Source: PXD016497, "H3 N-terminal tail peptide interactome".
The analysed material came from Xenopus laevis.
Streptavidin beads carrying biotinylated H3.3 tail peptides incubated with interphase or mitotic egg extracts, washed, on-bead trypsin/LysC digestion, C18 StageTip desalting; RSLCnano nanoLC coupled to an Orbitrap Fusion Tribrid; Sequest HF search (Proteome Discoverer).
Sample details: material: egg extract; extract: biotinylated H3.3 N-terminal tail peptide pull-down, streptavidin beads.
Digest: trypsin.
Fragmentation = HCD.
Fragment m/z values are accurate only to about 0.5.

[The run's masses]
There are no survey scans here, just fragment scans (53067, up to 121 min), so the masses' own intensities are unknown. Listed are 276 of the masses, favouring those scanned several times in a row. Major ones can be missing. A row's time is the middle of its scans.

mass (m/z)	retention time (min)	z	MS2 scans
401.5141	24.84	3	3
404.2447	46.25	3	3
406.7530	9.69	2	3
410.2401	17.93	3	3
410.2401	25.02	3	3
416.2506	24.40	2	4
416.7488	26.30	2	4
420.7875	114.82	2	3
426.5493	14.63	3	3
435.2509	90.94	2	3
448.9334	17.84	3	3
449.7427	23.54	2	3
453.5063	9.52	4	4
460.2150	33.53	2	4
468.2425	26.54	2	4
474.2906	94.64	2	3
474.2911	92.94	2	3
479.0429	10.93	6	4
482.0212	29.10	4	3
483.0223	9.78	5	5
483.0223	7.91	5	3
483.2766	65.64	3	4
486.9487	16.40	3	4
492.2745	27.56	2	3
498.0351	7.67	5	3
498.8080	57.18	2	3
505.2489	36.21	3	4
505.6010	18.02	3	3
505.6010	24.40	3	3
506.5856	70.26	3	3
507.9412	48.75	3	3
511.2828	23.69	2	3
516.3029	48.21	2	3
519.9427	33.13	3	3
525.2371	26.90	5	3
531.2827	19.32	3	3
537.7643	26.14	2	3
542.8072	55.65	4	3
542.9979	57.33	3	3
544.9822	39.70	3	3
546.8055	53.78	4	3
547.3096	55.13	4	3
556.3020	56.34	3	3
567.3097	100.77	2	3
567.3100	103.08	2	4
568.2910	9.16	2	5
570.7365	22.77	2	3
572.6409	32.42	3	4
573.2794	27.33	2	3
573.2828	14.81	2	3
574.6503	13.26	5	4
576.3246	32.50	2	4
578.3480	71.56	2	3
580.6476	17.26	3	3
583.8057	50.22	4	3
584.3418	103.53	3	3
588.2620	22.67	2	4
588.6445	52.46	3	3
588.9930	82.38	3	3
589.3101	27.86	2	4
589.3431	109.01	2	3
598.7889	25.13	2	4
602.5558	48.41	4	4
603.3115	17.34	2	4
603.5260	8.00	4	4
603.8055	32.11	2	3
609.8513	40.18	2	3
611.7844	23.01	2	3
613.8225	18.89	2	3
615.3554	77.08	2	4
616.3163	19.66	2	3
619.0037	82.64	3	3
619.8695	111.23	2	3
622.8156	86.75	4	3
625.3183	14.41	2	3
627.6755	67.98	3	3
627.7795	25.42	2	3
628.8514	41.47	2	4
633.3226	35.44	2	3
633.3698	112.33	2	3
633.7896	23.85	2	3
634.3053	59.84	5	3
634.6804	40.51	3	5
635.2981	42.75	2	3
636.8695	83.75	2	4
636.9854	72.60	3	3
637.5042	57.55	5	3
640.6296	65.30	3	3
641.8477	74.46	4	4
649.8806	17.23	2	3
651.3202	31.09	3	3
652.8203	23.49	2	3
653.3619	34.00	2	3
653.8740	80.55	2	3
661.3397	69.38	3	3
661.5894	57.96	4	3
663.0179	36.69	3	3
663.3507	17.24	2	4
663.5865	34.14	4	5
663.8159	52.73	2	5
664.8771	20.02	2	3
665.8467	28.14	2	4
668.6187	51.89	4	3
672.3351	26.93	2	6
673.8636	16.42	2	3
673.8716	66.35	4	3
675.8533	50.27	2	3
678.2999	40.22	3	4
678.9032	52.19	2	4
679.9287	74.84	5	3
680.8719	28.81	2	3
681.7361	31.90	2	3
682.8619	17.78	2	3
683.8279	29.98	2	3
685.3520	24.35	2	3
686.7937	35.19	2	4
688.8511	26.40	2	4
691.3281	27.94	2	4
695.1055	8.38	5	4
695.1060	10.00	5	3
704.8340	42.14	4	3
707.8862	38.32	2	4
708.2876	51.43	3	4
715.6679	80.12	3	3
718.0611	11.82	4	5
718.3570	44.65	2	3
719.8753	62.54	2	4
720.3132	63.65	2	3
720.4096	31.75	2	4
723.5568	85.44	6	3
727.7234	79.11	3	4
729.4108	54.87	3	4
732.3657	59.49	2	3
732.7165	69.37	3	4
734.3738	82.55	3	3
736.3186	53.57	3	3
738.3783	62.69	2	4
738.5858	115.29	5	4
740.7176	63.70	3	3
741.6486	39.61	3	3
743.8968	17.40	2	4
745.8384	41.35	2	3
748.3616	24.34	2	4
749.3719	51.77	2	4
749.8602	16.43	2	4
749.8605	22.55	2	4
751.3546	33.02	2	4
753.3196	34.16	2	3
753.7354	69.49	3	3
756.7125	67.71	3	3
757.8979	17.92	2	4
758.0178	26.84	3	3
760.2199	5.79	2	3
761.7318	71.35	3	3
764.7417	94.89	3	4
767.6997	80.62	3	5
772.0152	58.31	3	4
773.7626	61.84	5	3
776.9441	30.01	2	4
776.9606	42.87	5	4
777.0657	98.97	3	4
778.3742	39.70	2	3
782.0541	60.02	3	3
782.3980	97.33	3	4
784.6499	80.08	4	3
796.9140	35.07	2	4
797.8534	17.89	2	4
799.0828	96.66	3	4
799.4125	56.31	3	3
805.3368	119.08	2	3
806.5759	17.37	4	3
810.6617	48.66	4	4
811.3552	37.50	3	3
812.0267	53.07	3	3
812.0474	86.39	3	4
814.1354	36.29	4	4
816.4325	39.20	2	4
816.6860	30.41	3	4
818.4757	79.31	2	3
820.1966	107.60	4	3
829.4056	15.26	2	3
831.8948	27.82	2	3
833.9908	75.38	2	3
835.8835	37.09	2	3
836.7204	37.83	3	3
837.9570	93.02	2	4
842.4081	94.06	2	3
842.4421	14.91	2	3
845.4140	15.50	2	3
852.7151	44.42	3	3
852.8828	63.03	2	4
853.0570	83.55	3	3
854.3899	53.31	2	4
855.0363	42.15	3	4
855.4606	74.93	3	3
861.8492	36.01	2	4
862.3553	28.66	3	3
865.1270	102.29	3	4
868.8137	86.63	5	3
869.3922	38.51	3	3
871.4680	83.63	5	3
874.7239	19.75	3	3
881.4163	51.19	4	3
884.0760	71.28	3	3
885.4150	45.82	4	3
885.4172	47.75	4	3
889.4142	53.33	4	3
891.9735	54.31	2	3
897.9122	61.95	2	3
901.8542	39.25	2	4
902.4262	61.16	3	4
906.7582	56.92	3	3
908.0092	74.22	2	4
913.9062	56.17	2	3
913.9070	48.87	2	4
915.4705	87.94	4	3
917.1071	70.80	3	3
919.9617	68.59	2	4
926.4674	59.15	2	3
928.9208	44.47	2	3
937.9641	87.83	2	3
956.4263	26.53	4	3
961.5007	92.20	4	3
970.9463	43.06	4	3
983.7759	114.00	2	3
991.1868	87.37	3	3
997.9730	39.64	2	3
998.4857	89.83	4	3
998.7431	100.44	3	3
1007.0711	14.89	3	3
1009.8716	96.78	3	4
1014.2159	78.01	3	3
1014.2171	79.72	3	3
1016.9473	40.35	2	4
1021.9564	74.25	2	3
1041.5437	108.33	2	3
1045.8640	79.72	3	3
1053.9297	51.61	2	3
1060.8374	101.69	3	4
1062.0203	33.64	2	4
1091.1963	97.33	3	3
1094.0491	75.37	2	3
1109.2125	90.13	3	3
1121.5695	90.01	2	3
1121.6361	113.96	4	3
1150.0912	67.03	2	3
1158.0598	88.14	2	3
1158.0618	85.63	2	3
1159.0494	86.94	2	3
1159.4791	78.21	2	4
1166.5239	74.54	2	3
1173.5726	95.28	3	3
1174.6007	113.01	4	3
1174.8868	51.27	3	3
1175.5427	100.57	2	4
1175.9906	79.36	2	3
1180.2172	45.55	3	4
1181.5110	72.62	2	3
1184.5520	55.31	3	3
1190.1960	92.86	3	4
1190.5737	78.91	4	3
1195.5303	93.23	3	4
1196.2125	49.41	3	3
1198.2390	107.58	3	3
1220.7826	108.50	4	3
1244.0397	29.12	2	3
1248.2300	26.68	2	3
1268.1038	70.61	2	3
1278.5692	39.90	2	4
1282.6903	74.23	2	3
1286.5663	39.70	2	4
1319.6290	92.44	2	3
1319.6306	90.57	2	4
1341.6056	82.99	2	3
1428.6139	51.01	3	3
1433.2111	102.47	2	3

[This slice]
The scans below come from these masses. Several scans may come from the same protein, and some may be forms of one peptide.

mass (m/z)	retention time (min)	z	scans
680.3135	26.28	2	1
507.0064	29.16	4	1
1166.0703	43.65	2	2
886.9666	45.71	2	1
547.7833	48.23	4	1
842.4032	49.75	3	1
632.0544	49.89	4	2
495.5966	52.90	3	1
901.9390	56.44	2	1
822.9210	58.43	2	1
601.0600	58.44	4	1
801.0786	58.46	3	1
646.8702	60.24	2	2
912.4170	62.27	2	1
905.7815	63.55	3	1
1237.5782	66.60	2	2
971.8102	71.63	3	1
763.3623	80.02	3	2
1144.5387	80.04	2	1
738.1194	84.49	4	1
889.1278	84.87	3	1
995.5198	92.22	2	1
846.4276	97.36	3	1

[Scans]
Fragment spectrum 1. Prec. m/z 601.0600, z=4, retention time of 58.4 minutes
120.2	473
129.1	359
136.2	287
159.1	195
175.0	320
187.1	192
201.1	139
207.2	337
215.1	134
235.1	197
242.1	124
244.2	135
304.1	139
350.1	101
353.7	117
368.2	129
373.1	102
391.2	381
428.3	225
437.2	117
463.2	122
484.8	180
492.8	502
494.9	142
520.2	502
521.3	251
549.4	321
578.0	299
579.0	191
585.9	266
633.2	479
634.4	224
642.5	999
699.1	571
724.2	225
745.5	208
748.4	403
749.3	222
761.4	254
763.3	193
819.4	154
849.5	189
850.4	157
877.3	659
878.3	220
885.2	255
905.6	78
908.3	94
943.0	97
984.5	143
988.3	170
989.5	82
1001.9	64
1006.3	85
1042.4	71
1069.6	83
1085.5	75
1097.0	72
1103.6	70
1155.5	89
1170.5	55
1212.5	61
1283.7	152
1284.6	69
First choice: KIRELESQIGELQEDLESER [almost certain]
Source protein: Myosin-9 (myh9.L, O93522)
Fragment ions: 175.0 y1; 242.1 b2; 304.1 y2; 373.1 y3-H2O; 391.2 y3; 492.8 b8^2; 520.2 y4; 549.4 b9^2; 578.0 b10^2; 633.2 y5; 634.4 y5 iso1; 642.5 b11^2; 699.1 b12^2; 748.4 y6; 749.3 y6 iso1; 763.3 b13^2; 877.3 y7; 878.3 y7 iso1; 885.2 b15^2; 984.5 b8; 988.3 y8-NH3; 989.5 y8-NH3 iso1; 1006.3 b17^2; 1069.6 a9; 1283.7 b11; 1284.6 b11 iso1

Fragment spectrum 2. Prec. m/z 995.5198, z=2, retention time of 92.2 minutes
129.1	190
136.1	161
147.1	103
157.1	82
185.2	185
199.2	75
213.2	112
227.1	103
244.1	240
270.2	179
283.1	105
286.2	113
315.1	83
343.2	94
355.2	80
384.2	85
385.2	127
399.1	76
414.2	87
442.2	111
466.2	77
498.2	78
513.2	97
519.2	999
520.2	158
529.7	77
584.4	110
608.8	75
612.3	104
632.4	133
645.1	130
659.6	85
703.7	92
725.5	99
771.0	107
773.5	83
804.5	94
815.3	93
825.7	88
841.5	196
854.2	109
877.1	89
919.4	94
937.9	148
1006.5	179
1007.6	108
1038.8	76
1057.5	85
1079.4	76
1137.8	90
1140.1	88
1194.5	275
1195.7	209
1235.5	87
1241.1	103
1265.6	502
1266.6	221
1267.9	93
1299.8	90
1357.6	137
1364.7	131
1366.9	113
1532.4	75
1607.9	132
First choice: IVGLDQVAGMSDTALPGAFK [almost certain]
Source protein: Myosin-9 (myh9.L, O93522)
Fragment ions: 129.1 y1-H2O; 147.1 y1; 185.2 a2; 213.2 b2; 270.2 b3; 355.2 a4; 498.2 b5; 519.2 y5; 520.2 y5 iso1; 632.4 y6; 725.5 b7; 804.5 y8; 919.4 y9; 1006.5 y10; 1007.6 y10 iso1; 1194.5 y12; 1265.6 y13; 1266.6 y13 iso1; 1364.7 y14; 1607.9 y16 or b17-H2O

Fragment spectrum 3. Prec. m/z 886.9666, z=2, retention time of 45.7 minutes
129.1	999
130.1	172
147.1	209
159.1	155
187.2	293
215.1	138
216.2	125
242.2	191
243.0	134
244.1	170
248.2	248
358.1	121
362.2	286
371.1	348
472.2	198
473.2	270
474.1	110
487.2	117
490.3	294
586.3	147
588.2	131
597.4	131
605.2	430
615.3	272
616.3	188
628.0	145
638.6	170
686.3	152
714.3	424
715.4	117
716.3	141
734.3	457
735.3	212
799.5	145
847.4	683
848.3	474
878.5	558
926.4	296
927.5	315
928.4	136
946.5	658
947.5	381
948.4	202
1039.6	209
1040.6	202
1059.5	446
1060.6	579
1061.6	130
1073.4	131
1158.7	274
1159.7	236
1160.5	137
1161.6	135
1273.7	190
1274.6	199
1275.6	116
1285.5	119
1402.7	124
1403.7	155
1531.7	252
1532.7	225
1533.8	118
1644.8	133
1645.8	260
First choice: KLEEDVLVLEDQNTK [almost certain]
Source protein: Myosin-9 (myh9.L, O93522)
Fragment ions: 129.1 y1-H2O; 147.1 y1; 242.2 b2; 248.2 y2; 362.2 y3; 371.1 b3; 472.2 a4 or y4-H2O; 473.2 y4-NH3; 474.1 y4-NH3 iso1; 490.3 y4; 588.2 y5-NH3; 605.2 y5; 615.3 b5; 686.3 a6; 714.3 b6; 715.4 b6 iso1; 716.3 y6-H2O; 734.3 y6; 735.3 y6 iso1; 799.5 a7; 847.4 y7; 848.3 y7 iso1; 926.4 b8; 946.5 y8; 947.5 y8 iso1; 1039.6 b9; 1059.5 y9; 1158.7 y10; 1159.7 y10 iso1; 1273.7 y11; 1402.7 y12; 1531.7 y13; 1532.7 y13 iso1; 1644.8 y14

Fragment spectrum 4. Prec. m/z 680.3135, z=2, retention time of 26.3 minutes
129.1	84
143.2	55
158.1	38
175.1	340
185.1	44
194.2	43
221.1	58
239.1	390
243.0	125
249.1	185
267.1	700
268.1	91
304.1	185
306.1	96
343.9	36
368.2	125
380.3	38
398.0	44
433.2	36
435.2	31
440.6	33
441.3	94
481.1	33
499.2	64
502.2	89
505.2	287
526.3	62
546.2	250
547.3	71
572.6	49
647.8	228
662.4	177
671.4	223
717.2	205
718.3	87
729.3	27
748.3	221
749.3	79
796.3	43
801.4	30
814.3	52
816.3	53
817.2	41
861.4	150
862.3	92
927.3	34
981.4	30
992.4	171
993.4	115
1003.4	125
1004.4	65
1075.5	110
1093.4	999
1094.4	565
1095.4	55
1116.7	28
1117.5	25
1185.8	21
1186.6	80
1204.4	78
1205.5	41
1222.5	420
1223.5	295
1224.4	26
First choice: HETMISDLEER [almost certain]
Source protein: Myosin-9 (myh9.L, O93522)
Fragment ions: 158.1 y1-NH3; 175.1 y1; 239.1 a2; 249.1 b2-H2O; 267.1 b2; 304.1 y2; 368.2 b3; 433.2 y3; 481.1 b4-H2O; 499.2 b4; 546.2 y4; 671.4 p-H2O^2; 748.3 y6; 749.3 y6 iso1; 796.3 b7-H2O; 814.3 b7; 861.4 y7; 862.3 y7 iso1; 927.3 b8; 992.4 y8; 993.4 y8 iso1; 1075.5 y9-H2O; 1093.4 y9; 1094.4 y9 iso1; 1204.4 y10-H2O; 1222.5 y10; 1223.5 y10 iso1

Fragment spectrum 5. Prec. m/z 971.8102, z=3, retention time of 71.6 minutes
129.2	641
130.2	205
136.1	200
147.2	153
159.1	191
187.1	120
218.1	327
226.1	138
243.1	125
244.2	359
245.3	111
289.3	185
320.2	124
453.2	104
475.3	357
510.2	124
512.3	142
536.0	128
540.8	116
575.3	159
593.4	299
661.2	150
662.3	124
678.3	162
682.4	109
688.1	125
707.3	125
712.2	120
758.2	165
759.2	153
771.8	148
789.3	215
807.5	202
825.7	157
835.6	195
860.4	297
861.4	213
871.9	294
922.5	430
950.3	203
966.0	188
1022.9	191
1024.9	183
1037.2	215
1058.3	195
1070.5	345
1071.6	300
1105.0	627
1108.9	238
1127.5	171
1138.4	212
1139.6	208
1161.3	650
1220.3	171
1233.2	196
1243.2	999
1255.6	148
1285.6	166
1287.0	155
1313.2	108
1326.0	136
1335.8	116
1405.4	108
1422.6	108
First choice: DADKYLYVDRNYVNNPLAQADWAAK [almost certain]
Source protein: a variant or close relative of Myosin-9 (myh9.L, O93522)
Fragment ions: 129.2 y1-H2O; 136.1 imm. Y; 147.2 y1; 159.1 imm. W; 187.1 b2; 218.1 y2; 289.3 y3; 475.3 y4; 536.0 y10^2; 575.3 b5-H2O; 593.4 b5; 661.2 y6; 678.3 a6; 789.3 y7; 860.4 y8; 922.5 b15^2; 966.0 p-H2O^3; 1070.5 y10; 1105.0 y19^2; 1127.5 b19^2; 1161.3 y20^2; 1220.3 b21^2; 1313.2 b22^2

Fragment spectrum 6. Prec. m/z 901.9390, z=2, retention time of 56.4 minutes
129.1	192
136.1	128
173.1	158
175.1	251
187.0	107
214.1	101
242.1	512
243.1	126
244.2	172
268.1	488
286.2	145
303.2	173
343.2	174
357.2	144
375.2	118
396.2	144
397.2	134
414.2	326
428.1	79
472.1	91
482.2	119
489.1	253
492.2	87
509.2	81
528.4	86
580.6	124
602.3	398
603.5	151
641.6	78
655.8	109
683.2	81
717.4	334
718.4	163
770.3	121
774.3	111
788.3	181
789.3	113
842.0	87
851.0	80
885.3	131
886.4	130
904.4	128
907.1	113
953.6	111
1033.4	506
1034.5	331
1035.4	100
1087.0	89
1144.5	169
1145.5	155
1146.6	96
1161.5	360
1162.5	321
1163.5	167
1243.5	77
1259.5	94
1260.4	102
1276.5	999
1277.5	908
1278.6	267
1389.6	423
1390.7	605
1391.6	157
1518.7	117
First choice: ATLQIDQMNADLNAER [almost certain]
Source protein: a variant or close relative of Myosin-9 (myh9.L, O93522)
Fragment ions: 173.1 b2; 175.1 y1; 268.1 b3-H2O; 286.2 b3; 357.2 y3-H2O; 375.2 y3; 396.2 b4-H2O; 414.2 b4; 472.1 y4-NH3; 489.1 y4; 509.2 b5-H2O; 602.3 y5; 603.5 y5 iso1; 717.4 y6; 718.4 y6 iso1; 770.3 b7; 788.3 y7; 789.3 y7 iso1; 885.3 y8-NH3; 1033.4 y9; 1034.5 y9 iso1; 1144.5 y10-NH3; 1145.5 y10-NH3 iso1; 1161.5 y10; 1162.5 y10 iso1; 1259.5 y11-NH3; 1276.5 y11; 1277.5 y11 iso1; 1389.6 y12

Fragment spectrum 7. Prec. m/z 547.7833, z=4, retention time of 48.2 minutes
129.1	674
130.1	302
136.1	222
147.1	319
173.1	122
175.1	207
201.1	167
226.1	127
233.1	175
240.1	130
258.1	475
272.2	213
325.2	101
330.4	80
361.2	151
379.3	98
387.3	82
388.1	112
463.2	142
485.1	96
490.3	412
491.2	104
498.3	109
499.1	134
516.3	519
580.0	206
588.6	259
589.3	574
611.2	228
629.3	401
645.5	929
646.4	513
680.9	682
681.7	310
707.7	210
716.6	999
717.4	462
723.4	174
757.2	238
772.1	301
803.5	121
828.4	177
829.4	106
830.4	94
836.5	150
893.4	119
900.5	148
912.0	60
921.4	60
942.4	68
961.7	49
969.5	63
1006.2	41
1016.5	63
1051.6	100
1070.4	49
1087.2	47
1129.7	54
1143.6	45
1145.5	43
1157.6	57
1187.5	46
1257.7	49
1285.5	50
First choice: KEEELQAALARVEEESTQK [almost certain]
Source protein: a variant or close relative of Myosin-9 (myh9.L, O93522)
Fragment ions: 129.1 y1-H2O; 147.1 y1; 240.1 b2-H2O; 258.1 b2; 361.2 y6^2; 379.3 b6^2; 463.2 y4; 490.3 b13^3; 499.1 b4-NH3; 516.3 b4; 589.3 y10^2; 611.2 b5-H2O or b11-H2O^2; 629.3 b5; 645.5 y11^2; 680.9 y12^2; 716.6 y13^2; 757.2 b6; 828.4 b7; 829.4 b7 iso1

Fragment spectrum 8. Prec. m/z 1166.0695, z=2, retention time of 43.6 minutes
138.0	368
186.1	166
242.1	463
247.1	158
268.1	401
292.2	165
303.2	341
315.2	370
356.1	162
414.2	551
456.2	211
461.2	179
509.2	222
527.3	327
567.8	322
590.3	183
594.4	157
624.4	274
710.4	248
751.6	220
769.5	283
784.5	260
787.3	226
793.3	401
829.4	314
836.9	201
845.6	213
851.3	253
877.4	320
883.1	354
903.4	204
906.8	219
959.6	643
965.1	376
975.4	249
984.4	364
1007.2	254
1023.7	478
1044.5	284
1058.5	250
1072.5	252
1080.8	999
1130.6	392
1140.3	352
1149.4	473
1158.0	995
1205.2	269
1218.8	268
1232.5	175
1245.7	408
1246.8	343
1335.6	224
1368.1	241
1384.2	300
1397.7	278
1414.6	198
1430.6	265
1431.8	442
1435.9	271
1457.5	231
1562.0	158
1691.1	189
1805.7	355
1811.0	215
Relative to scan 6, the neutral mass is about 528.26 Da heavier. Shared peaks include that scan's b4. Moved by the same mass: that scan's y3 to 903.4 (y8 here), y5 to 1130.6 (y10 here), y6 to 1245.7 (y11 here).
First choice: ATLQIDQMNADLNAERSNAQK [highly likely]
Source protein: a variant or close relative of Myosin-9 (myh9.L, O93522)
Fragment ions: 268.1 b3-H2O; 414.2 b4; 509.2 b5-H2O; 527.3 b5; 624.4 b6-H2O; 845.6 y15^2; 903.4 y8; 959.6 y17^2; 1023.7 y18^2; 1058.5 a10; 1130.6 y10; 1158.0 p-NH3^2; 1245.7 y11; 1246.8 y11 iso1; 1430.6 y13

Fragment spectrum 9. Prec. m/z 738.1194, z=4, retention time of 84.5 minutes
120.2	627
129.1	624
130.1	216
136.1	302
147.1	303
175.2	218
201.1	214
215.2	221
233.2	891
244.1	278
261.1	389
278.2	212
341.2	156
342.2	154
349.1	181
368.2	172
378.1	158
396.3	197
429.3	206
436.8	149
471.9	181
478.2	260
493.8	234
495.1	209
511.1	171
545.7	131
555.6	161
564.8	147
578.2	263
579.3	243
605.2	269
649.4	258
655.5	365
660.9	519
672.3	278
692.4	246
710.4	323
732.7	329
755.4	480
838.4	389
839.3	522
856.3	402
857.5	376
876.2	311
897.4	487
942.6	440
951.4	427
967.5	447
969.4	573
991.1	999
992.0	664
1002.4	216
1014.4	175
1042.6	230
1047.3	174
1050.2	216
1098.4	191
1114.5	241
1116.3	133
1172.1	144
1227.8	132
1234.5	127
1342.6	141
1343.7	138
First choice: FLSNGHVTIPGQLDKDLFQETMEAMK [almost certain]
Source protein: Myosin-9 (myh9.L, O93522)
Fragment ions: 120.2 imm. F; 129.1 y1-H2O; 147.1 y1; 233.2 a2; 261.1 b2; 278.2 y2; 349.1 y3; 378.1 b7^2; 478.2 y4; 710.4 y6; 732.7 y19^3; 755.4 b7; 838.4 b8-H2O; 839.3 y7; 856.3 b8; 897.4 y24^3; 942.6 y16^2; 951.4 b9-H2O; 967.5 y8; 969.4 b9; 991.1 y17^2; 1098.4 y19^2; 1114.5 y9; 1227.8 b22-H2O^2 or y10; 1234.5 b12-NH3; 1342.6 y11; 1343.7 y11 iso1

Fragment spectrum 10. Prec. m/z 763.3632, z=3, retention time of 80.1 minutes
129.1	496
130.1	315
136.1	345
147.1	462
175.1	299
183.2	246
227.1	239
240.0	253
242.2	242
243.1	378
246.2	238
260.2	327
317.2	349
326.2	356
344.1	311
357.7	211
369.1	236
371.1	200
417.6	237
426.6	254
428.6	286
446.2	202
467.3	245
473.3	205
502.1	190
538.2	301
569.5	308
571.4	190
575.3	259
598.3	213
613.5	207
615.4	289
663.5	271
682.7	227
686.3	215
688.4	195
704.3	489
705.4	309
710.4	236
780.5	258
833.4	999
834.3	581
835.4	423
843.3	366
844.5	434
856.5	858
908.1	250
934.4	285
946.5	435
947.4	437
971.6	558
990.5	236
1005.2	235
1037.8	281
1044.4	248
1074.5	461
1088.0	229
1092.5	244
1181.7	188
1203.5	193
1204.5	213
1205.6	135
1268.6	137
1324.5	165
First choice: MQQNIVELEEQLEEEEAAR [almost certain]
Source protein: Myosin-9 (myh9.L, O93522)
Fragment ions: 175.1 y1; 242.2 b2-H2O; 243.1 b2-NH3; 246.2 y2; 260.2 b2; 317.2 y3; 357.7 b6^2; 371.1 b3-NH3; 446.2 y4; 502.1 b4; 538.2 y9^2; 575.3 y5; 598.3 b5-NH3; 615.4 b5; 686.3 y6-H2O; 704.3 y6; 833.4 y7; 834.3 y7 iso1; 843.3 b7; 946.5 y8; 1074.5 y9; 1203.5 y10

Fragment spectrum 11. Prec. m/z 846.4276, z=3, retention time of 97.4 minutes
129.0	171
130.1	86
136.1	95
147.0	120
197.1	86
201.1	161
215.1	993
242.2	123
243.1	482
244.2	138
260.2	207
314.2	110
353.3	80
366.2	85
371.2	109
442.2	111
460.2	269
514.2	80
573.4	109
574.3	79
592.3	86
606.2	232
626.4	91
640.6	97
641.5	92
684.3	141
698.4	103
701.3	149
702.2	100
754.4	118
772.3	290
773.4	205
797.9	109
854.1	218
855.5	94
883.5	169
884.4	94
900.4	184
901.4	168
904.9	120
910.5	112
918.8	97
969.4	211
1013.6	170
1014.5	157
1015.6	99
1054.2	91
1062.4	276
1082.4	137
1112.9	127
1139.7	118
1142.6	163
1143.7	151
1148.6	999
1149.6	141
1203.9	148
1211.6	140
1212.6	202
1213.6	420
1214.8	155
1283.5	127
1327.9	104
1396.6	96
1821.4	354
First choice: LEGDSTDLHDQIAELQAQIAELK [almost certain]
Source protein: Myosin-9 (myh9.L, O93522)
Fragment ions: 129.0 y1-H2O; 147.0 y1; 215.1 a2; 242.2 y2-H2O; 243.1 b2; 260.2 y2; 371.2 y3-H2O; 442.2 y4-H2O; 460.2 y4; 573.4 y5; 606.2 b11^2; 684.3 y6-NH3; 698.4 b13^2; 701.3 y6; 754.4 y7-H2O or b14-NH3^2; 772.3 y7; 854.1 y15^2; 883.5 b16^2; 900.4 y8; 918.8 b17^2; 1013.6 y9; 1062.4 y19^2; 1139.7 b21^2 or y21-NH3^2; 1142.6 y10; 1211.6 b11; 1212.6 y22^2; 1213.6 y11; 1214.8 y11 iso1

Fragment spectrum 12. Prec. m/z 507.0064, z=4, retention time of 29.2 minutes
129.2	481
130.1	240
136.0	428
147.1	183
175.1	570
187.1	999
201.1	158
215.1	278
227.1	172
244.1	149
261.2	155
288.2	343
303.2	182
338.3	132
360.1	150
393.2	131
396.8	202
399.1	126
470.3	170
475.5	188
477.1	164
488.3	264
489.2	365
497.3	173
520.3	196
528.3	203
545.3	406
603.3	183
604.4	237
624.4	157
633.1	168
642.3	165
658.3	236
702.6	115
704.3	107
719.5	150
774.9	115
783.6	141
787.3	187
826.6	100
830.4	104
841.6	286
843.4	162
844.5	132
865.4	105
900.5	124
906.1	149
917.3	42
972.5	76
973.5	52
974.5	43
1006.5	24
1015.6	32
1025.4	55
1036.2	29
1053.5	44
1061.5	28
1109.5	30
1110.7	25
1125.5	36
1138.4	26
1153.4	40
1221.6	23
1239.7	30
First choice: TLEDEARTHEGQIQEIR [almost certain]
Source protein: Myosin-9 (myh9.L, O93522)
Fragment ions: 175.1 y1; 187.1 a2; 215.1 b2; 288.2 y2; 528.3 y4-NH3; 545.3 y4; 604.4 y15^3; 658.3 y5; 719.5 y12^2; 774.9 y13-H2O^2; 841.6 y14^2; 843.4 y7; 906.1 y15^2; 972.5 y8; 973.5 y8 iso1; 1053.5 b9; 1109.5 y9; 1110.7 y9 iso1; 1221.6 b11-H2O; 1239.7 b11

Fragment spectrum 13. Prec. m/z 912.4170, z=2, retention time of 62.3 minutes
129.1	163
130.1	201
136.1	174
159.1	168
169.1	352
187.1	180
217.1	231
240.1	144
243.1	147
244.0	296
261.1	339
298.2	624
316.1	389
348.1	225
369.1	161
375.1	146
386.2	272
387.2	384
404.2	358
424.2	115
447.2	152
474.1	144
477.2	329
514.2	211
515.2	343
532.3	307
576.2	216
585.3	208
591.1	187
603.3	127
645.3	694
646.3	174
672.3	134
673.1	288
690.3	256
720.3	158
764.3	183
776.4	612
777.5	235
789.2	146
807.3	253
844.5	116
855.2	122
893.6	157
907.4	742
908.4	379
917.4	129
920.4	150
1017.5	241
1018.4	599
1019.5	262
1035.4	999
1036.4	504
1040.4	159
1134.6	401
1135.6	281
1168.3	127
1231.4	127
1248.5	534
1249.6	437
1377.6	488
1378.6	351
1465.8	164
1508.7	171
First choice: VSEMENVQMMLQQEK [almost certain]
Source protein: Myosin-9 (myh9.L, O93522)
Fragment ions: 129.1 y1-H2O; 130.1 y1-NH3; 159.1 a2; 169.1 b2-H2O; 187.1 b2; 298.2 b3-H2O; 316.1 b3; 386.2 y3-H2O; 404.2 y3; 447.2 b4; 514.2 y4-H2O; 515.2 y4-NH3; 532.3 y4; 576.2 b5; 645.3 y5; 646.3 y5 iso1; 672.3 b6-H2O; 673.1 b6-NH3; 690.3 b6; 776.4 y6; 777.5 y6 iso1; 789.2 b7; 907.4 y7; 908.4 y7 iso1; 917.4 b8; 1017.5 y8-H2O; 1018.4 y8-NH3; 1019.5 y8-NH3 iso1; 1035.4 y8; 1036.4 y8 iso1; 1134.6 y9; 1135.6 y9 iso1; 1248.5 y10; 1249.6 y10 iso1; 1377.6 y11; 1378.6 y11 iso1; 1508.7 y12

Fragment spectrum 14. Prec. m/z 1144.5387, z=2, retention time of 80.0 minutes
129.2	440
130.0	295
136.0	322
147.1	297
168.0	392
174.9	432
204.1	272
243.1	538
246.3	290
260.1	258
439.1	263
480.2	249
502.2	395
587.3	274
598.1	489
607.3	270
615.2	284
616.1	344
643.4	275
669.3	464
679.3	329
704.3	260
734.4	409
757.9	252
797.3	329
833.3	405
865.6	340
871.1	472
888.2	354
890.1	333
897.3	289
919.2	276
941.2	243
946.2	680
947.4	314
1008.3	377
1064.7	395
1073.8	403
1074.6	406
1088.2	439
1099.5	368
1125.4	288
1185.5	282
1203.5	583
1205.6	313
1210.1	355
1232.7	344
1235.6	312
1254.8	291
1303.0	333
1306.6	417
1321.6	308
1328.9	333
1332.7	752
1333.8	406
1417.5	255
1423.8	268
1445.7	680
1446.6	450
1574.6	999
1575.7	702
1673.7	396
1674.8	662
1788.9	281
Same neutral mass as scan 10, in a different charge state and at about the same time. The peaks in common include scan 10's b5, y1, y2, y6, y7, y8, y9 and y10.
First choice: MQQNIVELEEQLEEEEAAR [almost certain]
Source protein: Myosin-9 (myh9.L, O93522)
Fragment ions: 174.9 y1; 243.1 b2-NH3; 246.3 y2; 260.1 b2; 502.2 b4; 587.3 a5; 598.1 b5-NH3; 615.2 b5; 704.3 y6; 833.3 y7; 946.2 y8; 947.4 y8 iso1; 1074.6 y9; 1185.5 y10-H2O; 1203.5 y10; 1332.7 y11; 1333.8 y11 iso1; 1445.7 y12; 1446.6 y12 iso1; 1574.6 y13; 1575.7 y13 iso1; 1673.7 y14

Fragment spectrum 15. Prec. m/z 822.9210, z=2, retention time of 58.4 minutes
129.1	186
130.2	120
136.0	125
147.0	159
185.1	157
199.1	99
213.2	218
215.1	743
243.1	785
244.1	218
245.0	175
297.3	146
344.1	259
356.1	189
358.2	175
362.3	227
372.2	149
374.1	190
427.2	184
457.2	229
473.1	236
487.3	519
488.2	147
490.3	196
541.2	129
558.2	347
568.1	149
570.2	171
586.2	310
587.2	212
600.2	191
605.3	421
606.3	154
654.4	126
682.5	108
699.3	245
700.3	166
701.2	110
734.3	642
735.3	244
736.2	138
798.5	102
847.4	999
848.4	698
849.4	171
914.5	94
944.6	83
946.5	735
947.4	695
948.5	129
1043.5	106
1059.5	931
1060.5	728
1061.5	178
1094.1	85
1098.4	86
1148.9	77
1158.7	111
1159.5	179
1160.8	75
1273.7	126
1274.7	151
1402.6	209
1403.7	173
Relative to scan 3, this peptide measures about 128.09 Da lighter. Shared peaks include scan 3's y5, y6, y7, y8, y9, y10, y11 and y12. Moved by the same mass: scan 3's b3 to 243.1 (b2 here), b5 to 487.3 (b4 here), b6 to 586.2 (b5 here), b8 to 798.5 (b7 here).
First choice: LEEDVLVLEDQNTK [almost certain]
Source protein: Myosin-9 (myh9.L, O93522)
Fragment ions: 129.1 y1-H2O; 147.0 y1; 215.1 a2; 243.1 b2; 344.1 a3 or y3-H2O; 362.3 y3; 372.2 b3; 487.3 b4; 488.2 b4 iso1; 490.3 y4; 558.2 a5; 586.2 b5; 605.3 y5; 606.3 y5 iso1; 699.3 b6; 734.3 y6; 735.3 y6 iso1; 798.5 b7; 847.4 y7; 848.4 y7 iso1; 946.5 y8; 1059.5 y9; 1060.5 y9 iso1; 1158.7 y10; 1273.7 y11; 1402.6 y12; 1403.7 y12 iso1

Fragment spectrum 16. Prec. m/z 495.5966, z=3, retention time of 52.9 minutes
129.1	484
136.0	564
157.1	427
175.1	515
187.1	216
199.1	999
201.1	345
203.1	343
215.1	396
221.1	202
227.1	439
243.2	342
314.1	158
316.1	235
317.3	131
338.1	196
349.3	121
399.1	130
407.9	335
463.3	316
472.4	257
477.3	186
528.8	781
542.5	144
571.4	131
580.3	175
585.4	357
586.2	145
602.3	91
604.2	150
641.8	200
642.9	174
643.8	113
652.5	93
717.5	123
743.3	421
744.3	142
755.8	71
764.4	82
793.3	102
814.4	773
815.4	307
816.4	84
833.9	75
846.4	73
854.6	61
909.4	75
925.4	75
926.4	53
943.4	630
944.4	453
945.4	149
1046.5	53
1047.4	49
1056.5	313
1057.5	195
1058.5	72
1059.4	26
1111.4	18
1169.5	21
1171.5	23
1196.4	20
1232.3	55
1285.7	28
First choice: SDLLLEAYNKYR [almost certain]
Source protein: Myosin-9 (myh9.L, O93522)
Fragment ions: 136.0 imm. Y; 157.1 y1-H2O; 175.1 y1; 203.1 b2; 215.1 b4^2; 316.1 b3; 338.1 y2; 407.9 y6^2; 472.4 y7^2; 528.8 y8^2; 580.3 y4; 585.4 y9^2; 641.8 y10^2; 743.3 y5; 744.3 y5 iso1; 814.4 y6; 815.4 y6 iso1; 925.4 y7-H2O; 943.4 y7; 944.4 y7 iso1; 1056.5 y8; 1057.5 y8 iso1; 1169.5 y9

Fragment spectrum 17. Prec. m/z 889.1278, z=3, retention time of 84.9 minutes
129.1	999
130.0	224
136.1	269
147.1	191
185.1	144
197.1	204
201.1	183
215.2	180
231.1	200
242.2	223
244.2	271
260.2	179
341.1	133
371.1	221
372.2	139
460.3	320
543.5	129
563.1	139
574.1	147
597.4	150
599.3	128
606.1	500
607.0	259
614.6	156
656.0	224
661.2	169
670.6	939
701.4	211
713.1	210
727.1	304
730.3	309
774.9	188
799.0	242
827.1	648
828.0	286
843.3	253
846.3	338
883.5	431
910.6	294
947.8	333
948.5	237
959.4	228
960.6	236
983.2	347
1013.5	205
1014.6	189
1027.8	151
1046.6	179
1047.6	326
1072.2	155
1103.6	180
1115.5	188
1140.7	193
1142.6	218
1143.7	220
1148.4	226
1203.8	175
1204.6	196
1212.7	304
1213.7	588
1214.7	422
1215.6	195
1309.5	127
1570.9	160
Compared with scan 11, this peptide measures about 128.10 Da heavier. Shared peaks include that scan's y1, y2, y4, y6, y9, y10, y11 and y22^2. Moved by the same mass, divided by the ion's charge: scan 11's b2 to 371.1 (b3 here), b11^2 to 670.6 (b12^2 here), b16^2 to 947.8 (b17^2 here), b17^2 to 983.2 (b18^2 here).
First choice: KLEGDSTDLHDQIAELQAQIAELK [almost certain]
Source protein: Myosin-9 (myh9.L, O93522)
Fragment ions: 129.1 y1-H2O; 147.1 y1; 242.2 b2; 260.2 y2; 371.1 b3; 460.3 y4; 606.1 b11^2; 670.6 b12^2; 701.4 y6; 727.1 b13^2; 827.1 b15^2; 846.3 b8; 910.6 y16^2; 947.8 b17^2; 959.4 b9; 983.2 b18^2; 1013.5 y9; 1103.6 b20^2; 1142.6 y10; 1148.4 y21^2; 1203.8 b22^2 or y22-H2O^2; 1212.7 y22^2; 1213.7 y11; 1214.7 y11 iso1

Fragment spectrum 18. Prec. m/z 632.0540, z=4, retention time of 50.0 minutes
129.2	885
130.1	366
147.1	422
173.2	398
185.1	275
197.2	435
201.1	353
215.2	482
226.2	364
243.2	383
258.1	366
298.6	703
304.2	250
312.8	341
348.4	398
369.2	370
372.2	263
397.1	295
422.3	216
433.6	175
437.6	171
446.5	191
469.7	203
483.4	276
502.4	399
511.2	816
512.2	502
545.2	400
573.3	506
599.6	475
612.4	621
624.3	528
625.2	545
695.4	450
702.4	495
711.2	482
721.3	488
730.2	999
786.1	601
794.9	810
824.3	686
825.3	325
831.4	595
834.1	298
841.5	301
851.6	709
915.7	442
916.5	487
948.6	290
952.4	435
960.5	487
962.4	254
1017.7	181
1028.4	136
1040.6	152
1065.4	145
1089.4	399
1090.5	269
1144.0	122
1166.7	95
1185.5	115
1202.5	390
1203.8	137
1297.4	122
First choice: MHQNIAELEEQLEEEEAARQK [almost certain]
Source protein: a variant or close relative of Myosin-9 (myh9.L, O93522)
Fragment ions: 147.1 y1; 312.8 b5^2; 348.4 b6^2; 369.2 a3; 397.1 b3; 469.7 b8^2; 502.4 y4; 511.2 b4; 545.2 y9^2; 573.3 y5; 624.3 b5; 695.4 b6; 702.4 y6; 730.2 y12^2; 794.9 y13^2; 824.3 b7; 825.3 b7 iso1; 831.4 y7; 851.6 y14^2; 960.5 y8; 1065.4 y18^2; 1089.4 y9; 1090.5 y9 iso1; 1202.5 y10

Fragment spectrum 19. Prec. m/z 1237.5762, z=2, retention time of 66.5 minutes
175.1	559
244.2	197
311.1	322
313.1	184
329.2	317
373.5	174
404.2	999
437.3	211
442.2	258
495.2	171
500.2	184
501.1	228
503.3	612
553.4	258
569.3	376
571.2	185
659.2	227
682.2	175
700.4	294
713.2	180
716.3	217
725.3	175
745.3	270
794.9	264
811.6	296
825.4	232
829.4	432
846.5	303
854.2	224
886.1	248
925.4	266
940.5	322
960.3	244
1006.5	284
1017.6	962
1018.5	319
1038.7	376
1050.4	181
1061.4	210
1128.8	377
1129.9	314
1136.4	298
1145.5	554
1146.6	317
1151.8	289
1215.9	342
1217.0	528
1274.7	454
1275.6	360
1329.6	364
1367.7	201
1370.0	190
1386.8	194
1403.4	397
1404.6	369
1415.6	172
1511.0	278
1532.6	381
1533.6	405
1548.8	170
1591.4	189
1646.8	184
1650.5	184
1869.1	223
First choice: ISQLEEELEEEQGNTELVNDR [almost certain]
Source protein: a variant or close relative of Myosin-9 (myh9.L, O93522)
Fragment ions: 175.1 y1; 311.1 b3-H2O; 329.2 b3; 404.2 y3; 442.2 b4; 503.3 y4; 571.2 b5; 682.2 b6-H2O; 700.4 b6; 745.3 y6; 829.4 b7; 846.5 y7; 925.4 b8-NH3; 960.3 y8; 1017.6 y9; 1018.5 y9 iso1; 1145.5 y10; 1146.6 y10 iso1; 1274.7 y11; 1275.6 y11 iso1; 1329.6 b11; 1403.4 y12; 1404.6 y12 iso1; 1532.6 y13; 1533.6 y13 iso1

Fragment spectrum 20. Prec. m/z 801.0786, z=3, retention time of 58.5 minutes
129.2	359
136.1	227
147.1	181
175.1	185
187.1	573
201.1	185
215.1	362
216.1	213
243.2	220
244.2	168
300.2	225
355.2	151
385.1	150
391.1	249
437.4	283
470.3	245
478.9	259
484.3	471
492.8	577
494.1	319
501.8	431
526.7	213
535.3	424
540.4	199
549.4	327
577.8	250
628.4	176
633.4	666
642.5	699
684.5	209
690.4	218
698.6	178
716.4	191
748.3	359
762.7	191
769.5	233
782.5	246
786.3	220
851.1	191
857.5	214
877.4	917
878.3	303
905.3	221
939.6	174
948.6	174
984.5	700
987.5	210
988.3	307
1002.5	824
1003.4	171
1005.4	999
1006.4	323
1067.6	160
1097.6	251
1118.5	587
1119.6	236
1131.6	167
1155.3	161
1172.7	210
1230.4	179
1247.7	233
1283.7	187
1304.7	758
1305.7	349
The same neutral mass as scan 1, at another charge and at about the same time. Shared peaks include scan 1's b10^2, b11, b11^2, y1, y3, y5, y6 and y7.
First choice: KIRELESQIGELQEDLESER [almost certain]
Source protein: Myosin-9 (myh9.L, O93522)
Fragment ions: 175.1 y1; 391.1 y3; 492.8 b8^2; 549.4 b9^2; 577.8 b10^2; 633.4 y5; 642.5 b11^2; 748.3 y6; 769.5 b6; 877.4 y7; 878.3 y7 iso1; 984.5 b8; 987.5 y8-H2O; 988.3 y8-NH3; 1002.5 y17^2; 1005.4 y8; 1006.4 y8 iso1; 1097.6 b9; 1118.5 y9; 1119.6 y9 iso1; 1247.7 y10; 1283.7 b11; 1304.7 y11; 1305.7 y11 iso1

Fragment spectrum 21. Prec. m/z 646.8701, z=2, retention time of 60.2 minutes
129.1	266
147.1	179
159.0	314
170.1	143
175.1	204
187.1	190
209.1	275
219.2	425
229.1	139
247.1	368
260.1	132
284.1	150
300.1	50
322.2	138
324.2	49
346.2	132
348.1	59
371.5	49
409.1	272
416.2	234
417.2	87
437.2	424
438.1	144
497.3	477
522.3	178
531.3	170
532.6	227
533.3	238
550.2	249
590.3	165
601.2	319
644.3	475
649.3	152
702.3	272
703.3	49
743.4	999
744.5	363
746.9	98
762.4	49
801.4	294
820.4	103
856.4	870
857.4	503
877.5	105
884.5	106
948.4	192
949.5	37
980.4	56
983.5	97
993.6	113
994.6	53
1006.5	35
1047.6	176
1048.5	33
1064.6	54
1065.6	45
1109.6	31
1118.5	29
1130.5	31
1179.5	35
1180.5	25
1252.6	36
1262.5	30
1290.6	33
First choice: LDAHLVLDQLR [almost certain]
Source protein: Myosin-9 (myh9.L, O93522)
Fragment ions: 175.1 y1; 229.1 b2; 300.1 b3; 409.1 a4; 416.2 y3; 417.2 y3 iso1; 437.2 b4; 438.1 b4 iso1; 497.3 y8^2; 522.3 a5; 531.3 y4; 533.3 y9^2 or b5-NH3; 550.2 b5; 590.3 y10^2; 644.3 y5; 649.3 b6; 743.4 y6; 744.5 y6 iso1; 762.4 b7; 856.4 y7; 857.4 y7 iso1; 877.5 b8; 993.6 y8; 994.6 y8 iso1; 1047.6 y9-NH3; 1048.5 y9-NH3 iso1; 1064.6 y9; 1065.6 y9 iso1; 1118.5 b10; 1179.5 y10; 1180.5 y10 iso1

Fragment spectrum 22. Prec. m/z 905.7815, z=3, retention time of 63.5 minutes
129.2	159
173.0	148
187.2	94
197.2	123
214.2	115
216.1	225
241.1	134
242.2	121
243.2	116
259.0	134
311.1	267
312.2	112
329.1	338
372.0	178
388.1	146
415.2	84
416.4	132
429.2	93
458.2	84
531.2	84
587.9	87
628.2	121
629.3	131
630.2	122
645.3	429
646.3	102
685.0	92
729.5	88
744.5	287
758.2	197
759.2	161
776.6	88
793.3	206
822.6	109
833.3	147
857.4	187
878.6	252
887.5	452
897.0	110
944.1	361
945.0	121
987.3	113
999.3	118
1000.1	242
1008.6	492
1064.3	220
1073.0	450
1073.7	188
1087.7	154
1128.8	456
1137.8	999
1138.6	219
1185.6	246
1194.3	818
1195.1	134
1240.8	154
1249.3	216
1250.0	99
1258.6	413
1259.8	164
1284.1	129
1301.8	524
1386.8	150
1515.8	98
Relative to scan 19, this peptide measures about 241.18 Da heavier. Shared peaks include scan 19's b3. Moved by the same mass: scan 19's y3 to 645.3 (y5 here), y4 to 744.5 (y6 here), y7 to 1087.7 (y9 here), y9 to 1258.6 (y11 here), y10 to 1386.8 (y12 here).
First choice: ISQLEEELEEEQGNTELVNDRLK [almost certain]
Source protein: a variant or close relative of Myosin-9 (myh9.L, O93522)
Fragment ions: 173.0 a2; 311.1 b3-H2O; 329.1 b3; 429.2 y7^2; 531.2 y4; 628.2 y5-NH3; 645.3 y5; 646.3 y5 iso1; 729.5 b12^2; 744.5 y6; 758.2 y13^2 or b13^2; 857.4 y7; 887.5 y15^2; 944.1 y16^2; 1008.6 y17^2; 1073.0 y18^2; 1087.7 y9; 1137.8 y19^2; 1194.3 y20^2; 1258.6 y11; 1259.8 y11 iso1; 1301.8 y22^2; 1386.8 y12; 1515.8 y13

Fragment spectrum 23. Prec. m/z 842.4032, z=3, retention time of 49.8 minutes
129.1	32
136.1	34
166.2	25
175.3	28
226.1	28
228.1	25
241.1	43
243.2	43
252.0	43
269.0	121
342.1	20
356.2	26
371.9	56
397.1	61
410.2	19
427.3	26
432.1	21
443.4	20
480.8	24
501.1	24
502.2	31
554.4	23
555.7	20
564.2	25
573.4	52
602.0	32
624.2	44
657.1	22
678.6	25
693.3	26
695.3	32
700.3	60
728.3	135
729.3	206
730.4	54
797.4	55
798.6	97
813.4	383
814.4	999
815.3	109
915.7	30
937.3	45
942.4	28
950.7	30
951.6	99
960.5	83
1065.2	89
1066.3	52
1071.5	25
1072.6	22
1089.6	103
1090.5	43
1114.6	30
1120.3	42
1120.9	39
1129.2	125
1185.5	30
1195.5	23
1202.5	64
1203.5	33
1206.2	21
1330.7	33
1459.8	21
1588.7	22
Same neutral mass as scan 18, at another charge and at about the same time. The peaks in common include scan 18's b5, b6, y4, y5, y8, y9, y10 and y18^2.
First choice: MHQNIAELEEQLEEEEAARQK [almost certain]
Source protein: a variant or close relative of Myosin-9 (myh9.L, O93522)
Fragment ions: 241.1 a2; 269.0 b2; 397.1 b3; 480.8 y8^2; 502.2 y4; 573.4 y5; 602.0 y10^2; 624.2 b5; 695.3 b6; 798.6 y20^3; 813.4 y7-H2O; 814.4 y7-NH3; 815.3 y7-NH3 iso1; 937.3 b8; 951.6 y16^2; 960.5 y8; 1065.2 y18^2; 1071.5 y9-H2O; 1072.6 y9-H2O iso1; 1089.6 y9; 1090.5 y9 iso1; 1129.2 y19^2; 1185.5 y10-NH3; 1195.5 b10; 1202.5 y10; 1203.5 y10 iso1; 1330.7 y11; 1459.8 y12; 1588.7 y13

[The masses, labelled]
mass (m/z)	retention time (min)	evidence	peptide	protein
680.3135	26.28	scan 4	HETMISDLEER	myh9.L
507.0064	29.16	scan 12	TLEDEARTHEGQIQEIR	myh9.L
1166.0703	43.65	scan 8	ATLQIDQMNADLNAERSNAQK	a variant or close relative of myh9.L
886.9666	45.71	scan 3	KLEEDVLVLEDQNTK	myh9.L
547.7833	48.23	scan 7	KEEELQAALARVEEESTQK	a variant or close relative of myh9.L
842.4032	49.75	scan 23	MHQNIAELEEQLEEEEAARQK	a variant or close relative of myh9.L
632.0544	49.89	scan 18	MHQNIAELEEQLEEEEAARQK	a variant or close relative of myh9.L
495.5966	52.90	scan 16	SDLLLEAYNKYR	myh9.L
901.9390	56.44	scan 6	ATLQIDQMNADLNAER	a variant or close relative of myh9.L
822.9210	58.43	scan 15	LEEDVLVLEDQNTK	myh9.L
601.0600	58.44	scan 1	KIRELESQIGELQEDLESER	myh9.L
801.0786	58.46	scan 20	KIRELESQIGELQEDLESER	myh9.L
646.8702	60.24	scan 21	LDAHLVLDQLR	myh9.L
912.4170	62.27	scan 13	VSEMENVQMMLQQEK	myh9.L
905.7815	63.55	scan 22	ISQLEEELEEEQGNTELVNDRLK	a variant or close relative of myh9.L
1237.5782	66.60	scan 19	ISQLEEELEEEQGNTELVNDR	a variant or close relative of myh9.L
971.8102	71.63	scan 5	DADKYLYVDRNYVNNPLAQADWAAK	a variant or close relative of myh9.L
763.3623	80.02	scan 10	MQQNIVELEEQLEEEEAAR	myh9.L
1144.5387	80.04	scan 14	MQQNIVELEEQLEEEEAAR	myh9.L
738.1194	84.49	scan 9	FLSNGHVTIPGQLDKDLFQETMEAMK	myh9.L
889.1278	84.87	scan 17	KLEGDSTDLHDQIAELQAQIAELK	myh9.L
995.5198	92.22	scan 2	IVGLDQVAGMSDTALPGAFK	myh9.L
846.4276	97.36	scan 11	LEGDSTDLHDQIAELQAQIAELK	myh9.L

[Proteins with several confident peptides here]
- Scans 1, 2, 3, 4, 5, 6, 7, 8, 9, 10, 11, 12, 13, 14, 15, 16, 17, 18, 19, 20, 21, 22 and 23: 20 peptides of Myosin-9 (myh9.L, O93522) or of its close relatives.